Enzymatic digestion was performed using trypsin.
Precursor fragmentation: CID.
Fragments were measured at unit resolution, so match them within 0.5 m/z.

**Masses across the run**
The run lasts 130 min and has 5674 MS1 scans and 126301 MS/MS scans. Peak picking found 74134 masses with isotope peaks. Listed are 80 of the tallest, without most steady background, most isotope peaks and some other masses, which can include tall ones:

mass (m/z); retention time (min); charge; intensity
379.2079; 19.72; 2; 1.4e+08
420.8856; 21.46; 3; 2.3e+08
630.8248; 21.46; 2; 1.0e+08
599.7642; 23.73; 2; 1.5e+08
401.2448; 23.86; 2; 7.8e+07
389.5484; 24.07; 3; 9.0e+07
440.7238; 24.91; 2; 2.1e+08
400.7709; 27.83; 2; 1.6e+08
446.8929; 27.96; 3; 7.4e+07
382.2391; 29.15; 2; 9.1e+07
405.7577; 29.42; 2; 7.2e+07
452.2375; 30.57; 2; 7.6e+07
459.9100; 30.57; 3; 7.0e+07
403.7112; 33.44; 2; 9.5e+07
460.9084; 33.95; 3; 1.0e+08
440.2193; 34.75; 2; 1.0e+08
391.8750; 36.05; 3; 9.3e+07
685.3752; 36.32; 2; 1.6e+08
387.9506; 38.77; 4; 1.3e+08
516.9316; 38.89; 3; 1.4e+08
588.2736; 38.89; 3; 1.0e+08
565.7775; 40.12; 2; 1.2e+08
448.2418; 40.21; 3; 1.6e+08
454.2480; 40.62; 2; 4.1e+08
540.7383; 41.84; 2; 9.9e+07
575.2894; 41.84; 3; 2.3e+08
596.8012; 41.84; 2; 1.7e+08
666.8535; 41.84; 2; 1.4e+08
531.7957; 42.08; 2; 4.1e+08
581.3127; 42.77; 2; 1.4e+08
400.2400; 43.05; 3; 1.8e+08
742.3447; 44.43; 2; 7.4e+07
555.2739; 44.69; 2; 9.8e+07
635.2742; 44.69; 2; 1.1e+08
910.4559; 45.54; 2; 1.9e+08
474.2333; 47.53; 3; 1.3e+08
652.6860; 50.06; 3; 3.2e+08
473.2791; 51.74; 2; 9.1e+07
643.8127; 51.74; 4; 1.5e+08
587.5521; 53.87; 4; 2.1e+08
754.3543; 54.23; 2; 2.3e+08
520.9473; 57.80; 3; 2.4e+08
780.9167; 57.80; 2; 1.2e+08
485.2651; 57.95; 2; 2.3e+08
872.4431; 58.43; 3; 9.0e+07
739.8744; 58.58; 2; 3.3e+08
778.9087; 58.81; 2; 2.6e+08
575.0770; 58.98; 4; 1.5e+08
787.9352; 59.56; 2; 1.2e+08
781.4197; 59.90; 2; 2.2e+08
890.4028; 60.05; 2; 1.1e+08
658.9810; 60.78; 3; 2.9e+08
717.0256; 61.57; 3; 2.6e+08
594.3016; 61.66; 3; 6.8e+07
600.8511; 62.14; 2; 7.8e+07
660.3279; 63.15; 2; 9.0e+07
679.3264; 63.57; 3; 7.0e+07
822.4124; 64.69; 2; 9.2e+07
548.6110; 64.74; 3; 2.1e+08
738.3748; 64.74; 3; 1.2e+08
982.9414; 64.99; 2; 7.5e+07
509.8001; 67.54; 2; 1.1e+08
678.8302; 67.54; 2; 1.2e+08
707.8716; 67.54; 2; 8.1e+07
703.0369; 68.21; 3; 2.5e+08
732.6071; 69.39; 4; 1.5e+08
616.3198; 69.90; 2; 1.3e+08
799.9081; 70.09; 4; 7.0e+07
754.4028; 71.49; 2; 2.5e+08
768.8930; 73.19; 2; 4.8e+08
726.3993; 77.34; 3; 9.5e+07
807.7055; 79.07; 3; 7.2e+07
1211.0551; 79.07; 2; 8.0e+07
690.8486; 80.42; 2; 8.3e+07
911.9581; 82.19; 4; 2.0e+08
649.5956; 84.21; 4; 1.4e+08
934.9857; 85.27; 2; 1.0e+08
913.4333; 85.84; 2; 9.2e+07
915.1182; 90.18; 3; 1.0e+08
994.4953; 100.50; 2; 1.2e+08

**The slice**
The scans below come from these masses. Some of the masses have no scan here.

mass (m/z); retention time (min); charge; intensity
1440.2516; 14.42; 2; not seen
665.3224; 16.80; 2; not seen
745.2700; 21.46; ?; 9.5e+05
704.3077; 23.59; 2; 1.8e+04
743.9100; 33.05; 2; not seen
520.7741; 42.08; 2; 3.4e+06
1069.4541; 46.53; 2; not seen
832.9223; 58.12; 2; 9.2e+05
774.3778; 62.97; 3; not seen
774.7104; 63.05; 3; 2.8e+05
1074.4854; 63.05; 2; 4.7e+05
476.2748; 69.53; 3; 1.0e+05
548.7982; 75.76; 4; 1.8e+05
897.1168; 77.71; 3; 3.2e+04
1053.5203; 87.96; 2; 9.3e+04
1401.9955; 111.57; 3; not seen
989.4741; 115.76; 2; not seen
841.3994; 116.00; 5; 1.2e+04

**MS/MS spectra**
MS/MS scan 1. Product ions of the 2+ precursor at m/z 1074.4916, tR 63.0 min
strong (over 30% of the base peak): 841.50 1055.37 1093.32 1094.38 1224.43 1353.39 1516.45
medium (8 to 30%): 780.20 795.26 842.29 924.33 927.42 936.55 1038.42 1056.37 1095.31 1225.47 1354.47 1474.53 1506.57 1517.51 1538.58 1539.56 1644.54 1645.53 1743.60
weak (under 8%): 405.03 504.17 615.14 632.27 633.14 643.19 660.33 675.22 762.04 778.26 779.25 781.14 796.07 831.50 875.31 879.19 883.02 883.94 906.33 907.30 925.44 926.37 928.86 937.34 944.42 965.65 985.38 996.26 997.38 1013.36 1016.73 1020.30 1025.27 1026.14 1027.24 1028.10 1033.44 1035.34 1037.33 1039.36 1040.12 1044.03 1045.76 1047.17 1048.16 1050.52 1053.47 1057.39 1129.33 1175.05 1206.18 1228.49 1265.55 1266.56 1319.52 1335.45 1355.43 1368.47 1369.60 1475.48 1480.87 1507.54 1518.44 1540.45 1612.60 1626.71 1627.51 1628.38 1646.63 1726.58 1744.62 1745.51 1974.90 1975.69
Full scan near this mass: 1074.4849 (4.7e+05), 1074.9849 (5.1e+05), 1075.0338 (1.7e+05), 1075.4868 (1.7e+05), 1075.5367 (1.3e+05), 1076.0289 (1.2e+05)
Leading candidate: LYQVQYEMPLCDQDSTSK (0.90)
Ions assigned: {"1093.32": "y10+", "1094.38": "y10+ isotope", "1055.37": "b8+", "1224.43": "y11+", "1516.45": "y13+", "1353.39": "y12+", "1225.47": "y11+ isotope", "1517.51": "y13+ isotope", "1056.37": "b8+ isotope", "1644.54": "y14+", "1354.47": "y12+ isotope", "1038.42": "b8-NH3+", "924.33": "b7+", "1645.53": "y14+ isotope", "927.42": "y16-H2O++", "795.26": "b6+", "936.55": "y16++", "780.20": "y7+", "1743.60": "y15+", "1368.47": "b11+", "1627.51": "y14-NH3+", "925.44": "b7+ isotope", "1037.33": "b8-H2O+", "632.27": "b5+", "907.30": "b7-NH3+", "1335.45": "y12-H2O+", "1039.36": "b8-NH3+ isotope", "1265.55": "b10+", "778.26": "b6-NH3+", "906.33": "b7-H2O+", "796.07": "b6+ isotope", "504.17": "b4+", "1744.62": "y15+ isotope", "1628.38": "y14-NH3+ isotope", "615.14": "b5-NH3+", "781.14": "y7+ isotope", "1369.60": "b11+ isotope", "1266.56": "b10+ isotope", "996.26": "y9+", "779.25": "b6-NH3+ isotope"}

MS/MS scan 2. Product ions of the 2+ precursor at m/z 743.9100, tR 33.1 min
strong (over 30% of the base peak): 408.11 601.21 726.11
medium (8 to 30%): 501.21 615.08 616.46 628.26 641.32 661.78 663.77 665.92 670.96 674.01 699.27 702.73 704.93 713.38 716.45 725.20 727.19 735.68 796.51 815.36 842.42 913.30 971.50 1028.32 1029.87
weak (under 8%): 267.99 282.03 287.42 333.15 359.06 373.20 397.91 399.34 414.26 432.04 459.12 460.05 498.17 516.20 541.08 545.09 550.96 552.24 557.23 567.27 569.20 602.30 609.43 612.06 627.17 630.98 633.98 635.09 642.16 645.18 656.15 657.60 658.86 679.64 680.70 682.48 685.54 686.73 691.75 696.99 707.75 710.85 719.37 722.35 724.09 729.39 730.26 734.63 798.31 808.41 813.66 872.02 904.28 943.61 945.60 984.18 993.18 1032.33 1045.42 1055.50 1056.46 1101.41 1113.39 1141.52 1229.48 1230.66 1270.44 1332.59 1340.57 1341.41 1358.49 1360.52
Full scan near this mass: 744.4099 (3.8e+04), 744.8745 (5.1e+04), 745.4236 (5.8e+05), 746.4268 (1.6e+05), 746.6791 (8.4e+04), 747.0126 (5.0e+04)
Leading candidate: KEEEELIALKER (0.99)
Ions assigned: {"616.46": "y5+", "842.42": "y7+", "735.68": "p-NH3++", "628.26": "b5-NH3+", "971.50": "y8+", "670.96": "y11-H2O++", "729.39": "y6+", "1340.57": "y11-H2O+", "432.04": "y3+", "1055.50": "b9+", "645.18": "b5+", "414.26": "y3-H2O+", "1056.46": "b9+ isotope", "627.17": "b5-H2O+", "1341.41": "y11-H2O+ isotope", "359.06": "a3+", "498.17": "b4-H2O+", "516.20": "b4+"}

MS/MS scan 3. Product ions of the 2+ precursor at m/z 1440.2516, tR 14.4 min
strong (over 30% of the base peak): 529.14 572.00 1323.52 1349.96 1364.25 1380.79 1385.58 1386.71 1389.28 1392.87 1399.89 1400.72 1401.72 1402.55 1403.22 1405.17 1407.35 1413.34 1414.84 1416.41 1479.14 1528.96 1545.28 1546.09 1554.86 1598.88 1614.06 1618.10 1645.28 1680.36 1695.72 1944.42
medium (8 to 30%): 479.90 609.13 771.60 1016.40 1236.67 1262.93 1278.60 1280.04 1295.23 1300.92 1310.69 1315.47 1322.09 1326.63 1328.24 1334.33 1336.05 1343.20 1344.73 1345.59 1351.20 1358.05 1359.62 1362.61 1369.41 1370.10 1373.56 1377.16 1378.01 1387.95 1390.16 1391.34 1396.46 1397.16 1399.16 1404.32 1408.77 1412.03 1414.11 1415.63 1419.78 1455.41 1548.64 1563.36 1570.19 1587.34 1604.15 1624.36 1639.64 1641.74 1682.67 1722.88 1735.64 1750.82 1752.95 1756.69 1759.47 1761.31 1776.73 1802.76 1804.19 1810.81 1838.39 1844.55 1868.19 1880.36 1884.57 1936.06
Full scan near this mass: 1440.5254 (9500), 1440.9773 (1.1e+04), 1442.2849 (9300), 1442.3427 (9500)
Leading candidate: not identified

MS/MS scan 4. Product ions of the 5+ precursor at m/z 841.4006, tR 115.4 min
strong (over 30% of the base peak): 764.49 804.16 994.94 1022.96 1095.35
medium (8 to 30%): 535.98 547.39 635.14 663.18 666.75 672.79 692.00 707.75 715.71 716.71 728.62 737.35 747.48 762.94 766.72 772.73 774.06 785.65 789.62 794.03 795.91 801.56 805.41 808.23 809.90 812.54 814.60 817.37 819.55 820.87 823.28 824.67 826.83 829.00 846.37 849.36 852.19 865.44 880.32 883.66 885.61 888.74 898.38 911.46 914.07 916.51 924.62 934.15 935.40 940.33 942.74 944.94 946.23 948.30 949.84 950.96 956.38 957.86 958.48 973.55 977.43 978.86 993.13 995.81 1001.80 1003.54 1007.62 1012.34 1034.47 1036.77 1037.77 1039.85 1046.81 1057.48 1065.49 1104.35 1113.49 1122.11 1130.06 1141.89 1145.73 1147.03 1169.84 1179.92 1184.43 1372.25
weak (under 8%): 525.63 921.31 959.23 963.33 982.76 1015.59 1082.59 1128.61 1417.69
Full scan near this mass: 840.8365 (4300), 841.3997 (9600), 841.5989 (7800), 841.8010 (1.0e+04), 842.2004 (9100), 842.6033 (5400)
Leading candidate: MLGQTPTKEELDAIIEEVDEDGSGTIDFEEFLVM[Oxidation]MVR (0.40) or MLGQTPTKEELDAIIEEVDEDGSGTIDFEEFLVMM[Oxidation]VR (0.40) or M[Oxidation]LGQTPTKEELDAIIEEVDEDGSGTIDFEEFLVMMVR (0.10)
Positional isomers that this scan does not fully resolve.
Ions assigned, taking the likeliest candidate: {"764.49": "y6+", "885.61": "b16++", "911.46": "y7+"}

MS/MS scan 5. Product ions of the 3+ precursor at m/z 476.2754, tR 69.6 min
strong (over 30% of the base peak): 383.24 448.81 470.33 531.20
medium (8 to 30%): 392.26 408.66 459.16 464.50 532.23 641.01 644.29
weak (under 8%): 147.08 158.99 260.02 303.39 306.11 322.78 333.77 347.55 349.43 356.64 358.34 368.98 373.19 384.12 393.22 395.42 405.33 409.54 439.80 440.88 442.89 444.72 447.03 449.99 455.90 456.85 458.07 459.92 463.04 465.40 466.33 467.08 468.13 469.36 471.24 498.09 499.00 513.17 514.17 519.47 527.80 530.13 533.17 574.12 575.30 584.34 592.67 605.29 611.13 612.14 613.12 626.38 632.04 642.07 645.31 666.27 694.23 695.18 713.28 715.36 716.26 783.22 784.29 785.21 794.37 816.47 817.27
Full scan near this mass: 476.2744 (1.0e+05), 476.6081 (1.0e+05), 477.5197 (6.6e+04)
Leading candidate: HGCTVLTALGTILK (0.99)
Ions assigned: {"448.81": "b9++", "531.20": "y5+", "470.33": "p-H2O+++", "383.24": "b8-H2O++", "392.26": "b8++", "532.23": "y5+ isotope", "641.01": "b13++", "644.29": "y6+", "408.66": "y8++", "783.22": "b8+", "356.64": "b7++", "611.13": "b6+", "584.34": "b12++", "498.09": "b5+", "816.47": "y8+", "513.17": "y5-H2O+", "715.36": "y7+", "306.11": "b6++", "527.80": "b11++", "612.14": "b6+ isotope", "358.34": "y7++", "147.08": "y1+", "817.27": "y8+ isotope", "514.17": "y5-H2O+ isotope", "499.00": "b5+ isotope"}

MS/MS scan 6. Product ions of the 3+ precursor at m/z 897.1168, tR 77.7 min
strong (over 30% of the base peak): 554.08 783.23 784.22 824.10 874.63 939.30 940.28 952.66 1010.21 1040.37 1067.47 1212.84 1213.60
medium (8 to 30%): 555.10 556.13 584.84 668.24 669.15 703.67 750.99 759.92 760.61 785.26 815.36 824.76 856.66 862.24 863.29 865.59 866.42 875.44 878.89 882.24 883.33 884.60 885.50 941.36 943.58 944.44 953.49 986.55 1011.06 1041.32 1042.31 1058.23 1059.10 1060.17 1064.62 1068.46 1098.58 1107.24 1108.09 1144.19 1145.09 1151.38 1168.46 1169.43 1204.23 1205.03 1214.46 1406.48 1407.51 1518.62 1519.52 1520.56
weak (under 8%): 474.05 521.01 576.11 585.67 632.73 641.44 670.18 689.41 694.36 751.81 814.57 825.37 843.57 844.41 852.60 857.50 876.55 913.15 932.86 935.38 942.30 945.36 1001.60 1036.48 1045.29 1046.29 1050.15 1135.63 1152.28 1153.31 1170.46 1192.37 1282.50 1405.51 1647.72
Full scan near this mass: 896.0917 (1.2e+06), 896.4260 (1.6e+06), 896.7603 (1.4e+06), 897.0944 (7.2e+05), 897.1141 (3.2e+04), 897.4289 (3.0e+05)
Leading candidate: unassigned

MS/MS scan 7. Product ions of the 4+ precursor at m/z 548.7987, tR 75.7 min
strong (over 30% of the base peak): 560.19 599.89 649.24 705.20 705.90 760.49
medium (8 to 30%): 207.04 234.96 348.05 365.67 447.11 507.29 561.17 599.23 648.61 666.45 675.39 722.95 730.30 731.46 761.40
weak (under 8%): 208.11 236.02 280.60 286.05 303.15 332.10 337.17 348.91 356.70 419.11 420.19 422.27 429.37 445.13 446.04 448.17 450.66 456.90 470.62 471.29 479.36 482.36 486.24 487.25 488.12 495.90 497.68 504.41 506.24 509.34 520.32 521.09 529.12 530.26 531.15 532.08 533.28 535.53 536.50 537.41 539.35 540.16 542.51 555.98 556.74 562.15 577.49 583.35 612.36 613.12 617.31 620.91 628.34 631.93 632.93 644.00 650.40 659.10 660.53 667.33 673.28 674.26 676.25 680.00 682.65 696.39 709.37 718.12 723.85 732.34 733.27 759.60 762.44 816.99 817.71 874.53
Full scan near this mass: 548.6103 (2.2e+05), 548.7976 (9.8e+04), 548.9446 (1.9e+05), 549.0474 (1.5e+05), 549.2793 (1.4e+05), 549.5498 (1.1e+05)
Leading candidate: TGHVEIVEHFLSLGLDINAK (0.99)
Ions assigned: {"760.49": "b14++", "599.89": "y16+++", "560.19": "y5+", "722.95": "b13-H2O++", "507.29": "b14+++", "675.39": "b12++", "730.30": "y7+", "666.45": "b12-H2O++", "365.67": "y7++", "561.17": "y5+ isotope", "731.46": "y7+ isotope", "445.13": "y4+", "506.24": "b5-H2O+", "631.93": "b11++", "673.28": "y6+", "332.10": "y3+", "874.53": "b16++", "816.99": "b15++", "446.04": "y4+ isotope", "674.26": "y6+ isotope"}

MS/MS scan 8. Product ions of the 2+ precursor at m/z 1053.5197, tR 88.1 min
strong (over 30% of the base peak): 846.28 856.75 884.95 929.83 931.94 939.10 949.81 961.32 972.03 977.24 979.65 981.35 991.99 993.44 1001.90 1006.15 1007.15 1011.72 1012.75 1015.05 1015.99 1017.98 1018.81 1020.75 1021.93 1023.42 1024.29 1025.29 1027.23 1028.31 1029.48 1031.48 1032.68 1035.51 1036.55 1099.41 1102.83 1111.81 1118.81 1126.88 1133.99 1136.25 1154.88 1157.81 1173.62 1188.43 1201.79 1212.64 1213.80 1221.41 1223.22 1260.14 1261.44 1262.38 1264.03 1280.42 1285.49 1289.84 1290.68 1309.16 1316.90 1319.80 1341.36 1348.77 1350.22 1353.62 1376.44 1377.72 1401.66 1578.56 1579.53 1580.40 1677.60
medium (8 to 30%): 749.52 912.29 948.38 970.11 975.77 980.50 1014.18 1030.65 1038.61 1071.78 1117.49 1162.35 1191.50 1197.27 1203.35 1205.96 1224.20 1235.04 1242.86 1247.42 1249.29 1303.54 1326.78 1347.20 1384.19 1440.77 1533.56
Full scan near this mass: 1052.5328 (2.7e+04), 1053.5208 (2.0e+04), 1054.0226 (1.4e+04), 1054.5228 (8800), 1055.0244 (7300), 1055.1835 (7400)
Leading candidate: no reliable match

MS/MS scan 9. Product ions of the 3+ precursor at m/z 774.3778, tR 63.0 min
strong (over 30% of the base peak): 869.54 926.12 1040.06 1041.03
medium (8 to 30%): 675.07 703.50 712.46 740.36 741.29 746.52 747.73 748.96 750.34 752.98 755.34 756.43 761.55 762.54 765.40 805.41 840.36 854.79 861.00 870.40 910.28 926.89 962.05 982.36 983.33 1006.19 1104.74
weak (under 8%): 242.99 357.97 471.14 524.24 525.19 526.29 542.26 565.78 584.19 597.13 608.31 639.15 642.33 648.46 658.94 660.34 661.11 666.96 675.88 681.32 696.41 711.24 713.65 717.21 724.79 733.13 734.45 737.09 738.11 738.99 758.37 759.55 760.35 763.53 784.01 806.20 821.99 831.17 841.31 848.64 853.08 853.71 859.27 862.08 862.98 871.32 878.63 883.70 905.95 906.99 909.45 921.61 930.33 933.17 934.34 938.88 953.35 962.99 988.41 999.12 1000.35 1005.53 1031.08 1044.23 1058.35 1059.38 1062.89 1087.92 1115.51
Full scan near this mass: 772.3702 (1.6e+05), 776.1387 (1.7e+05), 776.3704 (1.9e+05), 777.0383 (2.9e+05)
Leading candidate: LEDLLQDAQDEKEQLNEYK (0.99)
Ions assigned: {"1040.06": "y17++", "926.12": "y15++", "869.54": "y14++", "805.41": "y13++", "747.73": "y12++", "1104.74": "y18++", "982.36": "y16++", "703.50": "y11-H2O++", "755.34": "b13-H2O++", "712.46": "b6+ or y11++", "584.19": "b5+", "471.14": "b4+", "242.99": "b2+"}

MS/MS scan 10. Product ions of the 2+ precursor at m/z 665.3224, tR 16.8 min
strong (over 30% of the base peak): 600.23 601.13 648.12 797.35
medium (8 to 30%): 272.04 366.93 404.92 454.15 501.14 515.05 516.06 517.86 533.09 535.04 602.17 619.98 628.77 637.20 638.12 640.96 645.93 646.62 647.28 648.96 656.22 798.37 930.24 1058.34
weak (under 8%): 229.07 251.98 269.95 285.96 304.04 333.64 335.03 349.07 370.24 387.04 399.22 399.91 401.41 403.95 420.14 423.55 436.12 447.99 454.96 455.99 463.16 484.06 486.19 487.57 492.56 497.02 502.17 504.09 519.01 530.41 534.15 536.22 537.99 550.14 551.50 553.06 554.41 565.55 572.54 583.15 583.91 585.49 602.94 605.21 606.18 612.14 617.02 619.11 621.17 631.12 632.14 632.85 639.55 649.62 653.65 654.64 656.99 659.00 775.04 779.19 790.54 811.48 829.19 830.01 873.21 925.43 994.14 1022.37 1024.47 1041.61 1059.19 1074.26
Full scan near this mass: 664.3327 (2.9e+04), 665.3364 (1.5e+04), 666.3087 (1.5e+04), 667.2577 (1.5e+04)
Leading candidate: STDTQPAQTQPR (0.99)
Ions assigned: {"797.35": "y7+", "656.22": "p-H2O++", "515.05": "b5-H2O+", "533.09": "b5+", "1058.34": "b10+", "798.37": "y7+ isotope", "272.04": "y2+", "454.15": "y8-H2O++", "501.14": "y4+", "404.92": "b4+", "930.24": "b9+", "1059.19": "b10+ isotope", "829.19": "b8+", "387.04": "b4-H2O+", "925.43": "y8+", "534.15": "b5+ isotope", "304.04": "b3+", "285.96": "b3-H2O+", "830.01": "b8+ isotope"}

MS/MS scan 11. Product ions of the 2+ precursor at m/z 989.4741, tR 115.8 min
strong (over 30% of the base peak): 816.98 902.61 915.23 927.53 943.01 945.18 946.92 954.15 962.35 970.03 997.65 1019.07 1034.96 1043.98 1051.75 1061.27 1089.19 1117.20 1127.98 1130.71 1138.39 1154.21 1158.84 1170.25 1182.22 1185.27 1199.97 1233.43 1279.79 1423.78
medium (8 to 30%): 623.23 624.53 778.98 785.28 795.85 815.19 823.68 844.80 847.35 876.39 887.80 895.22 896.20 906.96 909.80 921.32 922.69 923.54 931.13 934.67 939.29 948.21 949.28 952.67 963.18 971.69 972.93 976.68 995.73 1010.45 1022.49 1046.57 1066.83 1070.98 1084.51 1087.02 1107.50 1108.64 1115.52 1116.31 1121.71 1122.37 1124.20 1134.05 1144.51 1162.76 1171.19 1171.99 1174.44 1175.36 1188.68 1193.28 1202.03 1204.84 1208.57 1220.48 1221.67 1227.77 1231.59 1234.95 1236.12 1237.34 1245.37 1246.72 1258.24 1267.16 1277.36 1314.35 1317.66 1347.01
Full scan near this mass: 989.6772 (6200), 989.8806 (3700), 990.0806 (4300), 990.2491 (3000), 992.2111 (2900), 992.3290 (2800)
Leading candidate: SSSLRQPSVTSMTM[Oxidation]YTGK via the M+1 peak (0.20) or SSSLRQPSVTSM[Oxidation]TMYTGK via the M+1 peak (0.15)
Positional isomers that this scan does not fully resolve.
Ions assigned, taking the likeliest candidate: {"1130.71": "b11+", "1221.67": "y11+", "934.67": "y8+", "847.35": "y7+"}

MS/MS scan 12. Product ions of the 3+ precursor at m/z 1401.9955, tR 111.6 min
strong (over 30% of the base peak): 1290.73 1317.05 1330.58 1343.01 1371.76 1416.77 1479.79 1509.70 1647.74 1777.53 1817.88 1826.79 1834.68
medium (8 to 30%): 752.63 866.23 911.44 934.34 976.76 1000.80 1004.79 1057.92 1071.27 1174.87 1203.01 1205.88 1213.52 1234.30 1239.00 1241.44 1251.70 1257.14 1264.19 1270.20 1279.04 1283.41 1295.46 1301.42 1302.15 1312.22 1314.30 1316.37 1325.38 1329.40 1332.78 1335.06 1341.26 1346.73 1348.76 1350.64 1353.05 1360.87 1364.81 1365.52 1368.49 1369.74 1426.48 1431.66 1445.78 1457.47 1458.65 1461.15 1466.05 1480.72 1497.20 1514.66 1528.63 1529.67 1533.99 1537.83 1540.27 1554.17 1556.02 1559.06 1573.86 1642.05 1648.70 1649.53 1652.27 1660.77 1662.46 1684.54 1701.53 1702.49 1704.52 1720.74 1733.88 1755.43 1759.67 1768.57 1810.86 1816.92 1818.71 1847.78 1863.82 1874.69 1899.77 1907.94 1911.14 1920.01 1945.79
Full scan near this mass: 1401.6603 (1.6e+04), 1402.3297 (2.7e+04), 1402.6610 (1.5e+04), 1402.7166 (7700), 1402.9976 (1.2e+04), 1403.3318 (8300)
Leading candidate: MLGQ[Deamidated]TPTKEELDAIIEEVDEDGSGTIDFEEFLVMM[Oxidation]VR (0.20) or MLGQ[Deamidated]TPTKEELDAIIEEVDEDGSGTIDFEEFLVM[Oxidation]MVR (0.15) or MLGQTPTKEELDAIIEEVDEDGSGTIDFEEFLVM[Oxidation]MVR via the M+1 peak (0.10)
Ions assigned, taking the likeliest candidate: {"1826.79": "b33++", "1777.53": "b32++", "1317.05": "y10+", "1330.58": "b25++", "1817.88": "b33-H2O++", "1431.66": "y11+", "1057.92": "b19++", "1642.05": "b15+", "911.44": "y7+", "1251.70": "b23++"}

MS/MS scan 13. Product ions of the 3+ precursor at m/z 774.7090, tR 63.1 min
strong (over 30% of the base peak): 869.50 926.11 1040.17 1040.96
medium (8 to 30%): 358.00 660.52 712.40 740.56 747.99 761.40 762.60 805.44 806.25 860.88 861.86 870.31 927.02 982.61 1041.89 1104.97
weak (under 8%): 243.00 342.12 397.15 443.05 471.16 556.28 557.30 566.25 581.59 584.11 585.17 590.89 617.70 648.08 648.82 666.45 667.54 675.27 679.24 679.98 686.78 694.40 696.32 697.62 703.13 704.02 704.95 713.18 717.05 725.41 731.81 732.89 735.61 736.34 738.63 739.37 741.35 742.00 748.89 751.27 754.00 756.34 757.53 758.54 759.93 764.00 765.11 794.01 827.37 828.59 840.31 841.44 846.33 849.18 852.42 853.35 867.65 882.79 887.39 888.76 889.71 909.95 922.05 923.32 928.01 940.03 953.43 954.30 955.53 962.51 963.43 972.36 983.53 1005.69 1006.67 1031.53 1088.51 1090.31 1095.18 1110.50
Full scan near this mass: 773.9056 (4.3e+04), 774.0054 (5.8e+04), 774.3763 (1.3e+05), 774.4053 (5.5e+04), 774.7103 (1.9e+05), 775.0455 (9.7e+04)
Leading candidate: LEDLLQDAQDEKEQLNEYK via the M+1 peak (0.90)
Ions assigned: {"1040.17": "y17++", "926.11": "y15++", "869.50": "y14++", "860.88": "y14-NH3++ or y14-H2O++", "805.44": "y13++", "982.61": "y16++", "747.99": "y12++", "712.40": "y11++ or b6+", "1104.97": "y18++", "358.00": "b3+", "584.11": "b5+", "243.00": "b2+", "471.16": "b4+", "827.37": "b7+", "923.32": "y7+", "585.17": "b5+ isotope"}

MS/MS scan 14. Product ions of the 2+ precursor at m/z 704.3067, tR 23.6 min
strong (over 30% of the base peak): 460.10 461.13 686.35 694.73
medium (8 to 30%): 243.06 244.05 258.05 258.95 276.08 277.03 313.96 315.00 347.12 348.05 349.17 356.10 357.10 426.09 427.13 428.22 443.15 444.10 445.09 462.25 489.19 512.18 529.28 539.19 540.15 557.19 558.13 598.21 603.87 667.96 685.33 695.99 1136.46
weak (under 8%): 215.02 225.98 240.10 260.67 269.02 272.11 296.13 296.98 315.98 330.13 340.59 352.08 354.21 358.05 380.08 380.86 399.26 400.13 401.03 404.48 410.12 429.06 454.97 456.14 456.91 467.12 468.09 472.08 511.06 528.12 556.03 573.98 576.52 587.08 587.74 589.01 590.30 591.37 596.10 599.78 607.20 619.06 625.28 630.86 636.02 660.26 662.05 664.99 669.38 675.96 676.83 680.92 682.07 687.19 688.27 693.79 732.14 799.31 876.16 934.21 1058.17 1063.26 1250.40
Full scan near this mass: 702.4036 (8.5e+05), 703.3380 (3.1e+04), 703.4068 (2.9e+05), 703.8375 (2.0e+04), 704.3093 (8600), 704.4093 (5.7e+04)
Leading candidate: SEQEDSLSQC[Carbamidomethyl]PK (0.90)
Ions assigned: {"1136.46": "a10+", "244.05": "y2+"}

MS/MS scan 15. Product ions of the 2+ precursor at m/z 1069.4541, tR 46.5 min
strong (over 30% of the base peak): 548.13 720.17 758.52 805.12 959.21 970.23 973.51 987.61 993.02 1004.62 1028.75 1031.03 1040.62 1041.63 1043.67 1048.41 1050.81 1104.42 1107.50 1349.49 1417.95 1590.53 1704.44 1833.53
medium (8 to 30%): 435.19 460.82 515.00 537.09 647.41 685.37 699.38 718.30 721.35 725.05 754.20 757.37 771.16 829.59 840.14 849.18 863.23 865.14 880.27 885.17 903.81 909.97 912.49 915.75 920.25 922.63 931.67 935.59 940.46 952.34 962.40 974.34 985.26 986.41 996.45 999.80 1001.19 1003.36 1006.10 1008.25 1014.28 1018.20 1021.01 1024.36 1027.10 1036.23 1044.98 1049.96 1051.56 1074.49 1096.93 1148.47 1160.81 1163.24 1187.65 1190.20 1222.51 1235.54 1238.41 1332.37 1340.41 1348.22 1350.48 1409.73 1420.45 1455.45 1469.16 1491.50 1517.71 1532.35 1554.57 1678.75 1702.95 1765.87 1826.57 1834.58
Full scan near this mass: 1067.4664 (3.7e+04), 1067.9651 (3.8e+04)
Leading candidate: SEQDQAENEGEDSAVLMER via the M+1 peak (0.75) or SEQDQAEN[Deamidated]EGEDSAVLMER (0.05) or SEQDQ[Deamidated]AENEGEDSAVLMER (0.05)
Ions assigned, taking the likeliest candidate: {"1031.03": "b9+", "548.13": "y4+", "1833.53": "b17+", "1349.49": "y12+", "805.12": "y7+", "1014.28": "b9-NH3+", "1332.37": "b12+", "435.19": "y3+", "1834.58": "b17+ isotope", "1235.54": "y11+", "885.17": "b8-NH3+", "1350.48": "y12+ isotope", "920.25": "y8+", "647.41": "y5+", "718.30": "y6+", "771.16": "b7-NH3+"}

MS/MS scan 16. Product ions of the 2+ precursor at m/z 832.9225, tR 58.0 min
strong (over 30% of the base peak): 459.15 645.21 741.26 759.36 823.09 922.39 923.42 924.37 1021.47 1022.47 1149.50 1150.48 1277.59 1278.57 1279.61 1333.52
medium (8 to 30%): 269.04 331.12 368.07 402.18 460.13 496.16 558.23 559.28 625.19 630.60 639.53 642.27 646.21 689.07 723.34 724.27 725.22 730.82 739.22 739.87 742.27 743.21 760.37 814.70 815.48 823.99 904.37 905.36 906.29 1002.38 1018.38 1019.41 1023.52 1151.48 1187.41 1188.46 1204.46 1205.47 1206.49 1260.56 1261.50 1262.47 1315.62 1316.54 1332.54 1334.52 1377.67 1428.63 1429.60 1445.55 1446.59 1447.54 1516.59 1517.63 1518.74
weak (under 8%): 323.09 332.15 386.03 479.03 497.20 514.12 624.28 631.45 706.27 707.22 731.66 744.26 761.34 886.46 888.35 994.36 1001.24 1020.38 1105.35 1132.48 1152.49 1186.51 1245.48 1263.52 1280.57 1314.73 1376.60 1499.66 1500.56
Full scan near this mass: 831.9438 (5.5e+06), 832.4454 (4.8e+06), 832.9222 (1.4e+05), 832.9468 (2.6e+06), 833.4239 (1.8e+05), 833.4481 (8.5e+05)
Leading candidate: GQTVQQVYN[Deamidated]SVGALAK via the M+1 peak (0.90)
Ions assigned: {"923.42": "y9+", "1278.57": "y12+", "1150.48": "y11+", "459.15": "y5+", "1022.47": "y10+", "1279.61": "y12+ isotope", "645.21": "y7+", "741.26": "b7+", "823.09": "p-H2O++", "1333.52": "b13+", "924.37": "y9+ isotope", "1446.59": "b14+", "1151.48": "y11+ isotope", "905.36": "y9-H2O+", "739.87": "y14++", "1023.52": "y10+ isotope", "724.27": "b7-NH3+", "723.34": "b7-H2O+", "368.07": "b4-H2O+", "331.12": "y3+", "646.21": "y7+ isotope", "1205.47": "b11+", "1262.47": "b12+", "1447.54": "b14+ isotope", "1188.46": "b11-NH3+", "558.23": "y6+", "1261.50": "y12-NH3+", "1187.41": "b11-H2O+", "642.27": "b6+", "1517.63": "b15+", "1377.67": "y13+", "725.22": "b7-NH3+ isotope", "269.04": "b3-H2O+", "1428.63": "b14-H2O+", "1019.41": "b9+", "496.16": "b5-H2O+", "904.37": "b8+", "1206.49": "b11+ isotope", "1260.56": "y12-H2O+", "402.18": "y4+", "1002.38": "b9-NH3+", "1518.74": "b15+ isotope", "625.19": "b6-NH3+", "906.29": "y9-H2O+ isotope", "1334.52": "b13+ isotope", "1001.24": "b9-H2O+", "386.03": "b4+", "514.12": "b5+", "1499.66": "b15-H2O+", "1020.38": "b9+ isotope", "1245.48": "b12-NH3+", "1263.52": "b12+ isotope", "624.28": "b6-H2O+", "1132.48": "y11-H2O+", "886.46": "b8-H2O+"}

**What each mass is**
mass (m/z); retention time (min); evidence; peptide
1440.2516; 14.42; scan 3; not assigned
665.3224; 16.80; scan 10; STDTQPAQTQPR
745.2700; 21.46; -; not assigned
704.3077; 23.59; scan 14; SEQEDSLSQC[Carbamidomethyl]PK
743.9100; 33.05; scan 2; KEEEELIALKER
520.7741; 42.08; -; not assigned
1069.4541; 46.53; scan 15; SEQDQAENEGEDSAVLMER via the M+1 peak (modification uncertain)
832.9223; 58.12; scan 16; GQTVQQVYN[Deamidated]SVGALAK via the M+1 peak
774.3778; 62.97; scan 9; LEDLLQDAQDEKEQLNEYK
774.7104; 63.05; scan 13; LEDLLQDAQDEKEQLNEYK via the M+1 peak
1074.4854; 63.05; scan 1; LYQVQYEMPLCDQDSTSK
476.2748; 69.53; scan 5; HGCTVLTALGTILK
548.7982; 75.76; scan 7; TGHVEIVEHFLSLGLDINAK
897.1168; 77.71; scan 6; not assigned
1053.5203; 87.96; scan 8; not assigned
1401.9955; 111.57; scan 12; MLGQ[Deamidated]TPTKEELDAIIEEVDEDGSGTIDFEEFLVMM[Oxidation]VR (only a guess)
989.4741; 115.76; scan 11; SSSLRQPSVTSMTM[Oxidation]YTGK via the M+1 peak (only a guess)
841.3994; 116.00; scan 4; MLGQTPTKEELDAIIEEVDEDGSGTIDFEEFLVM[Oxidation]MVR (site uncertain)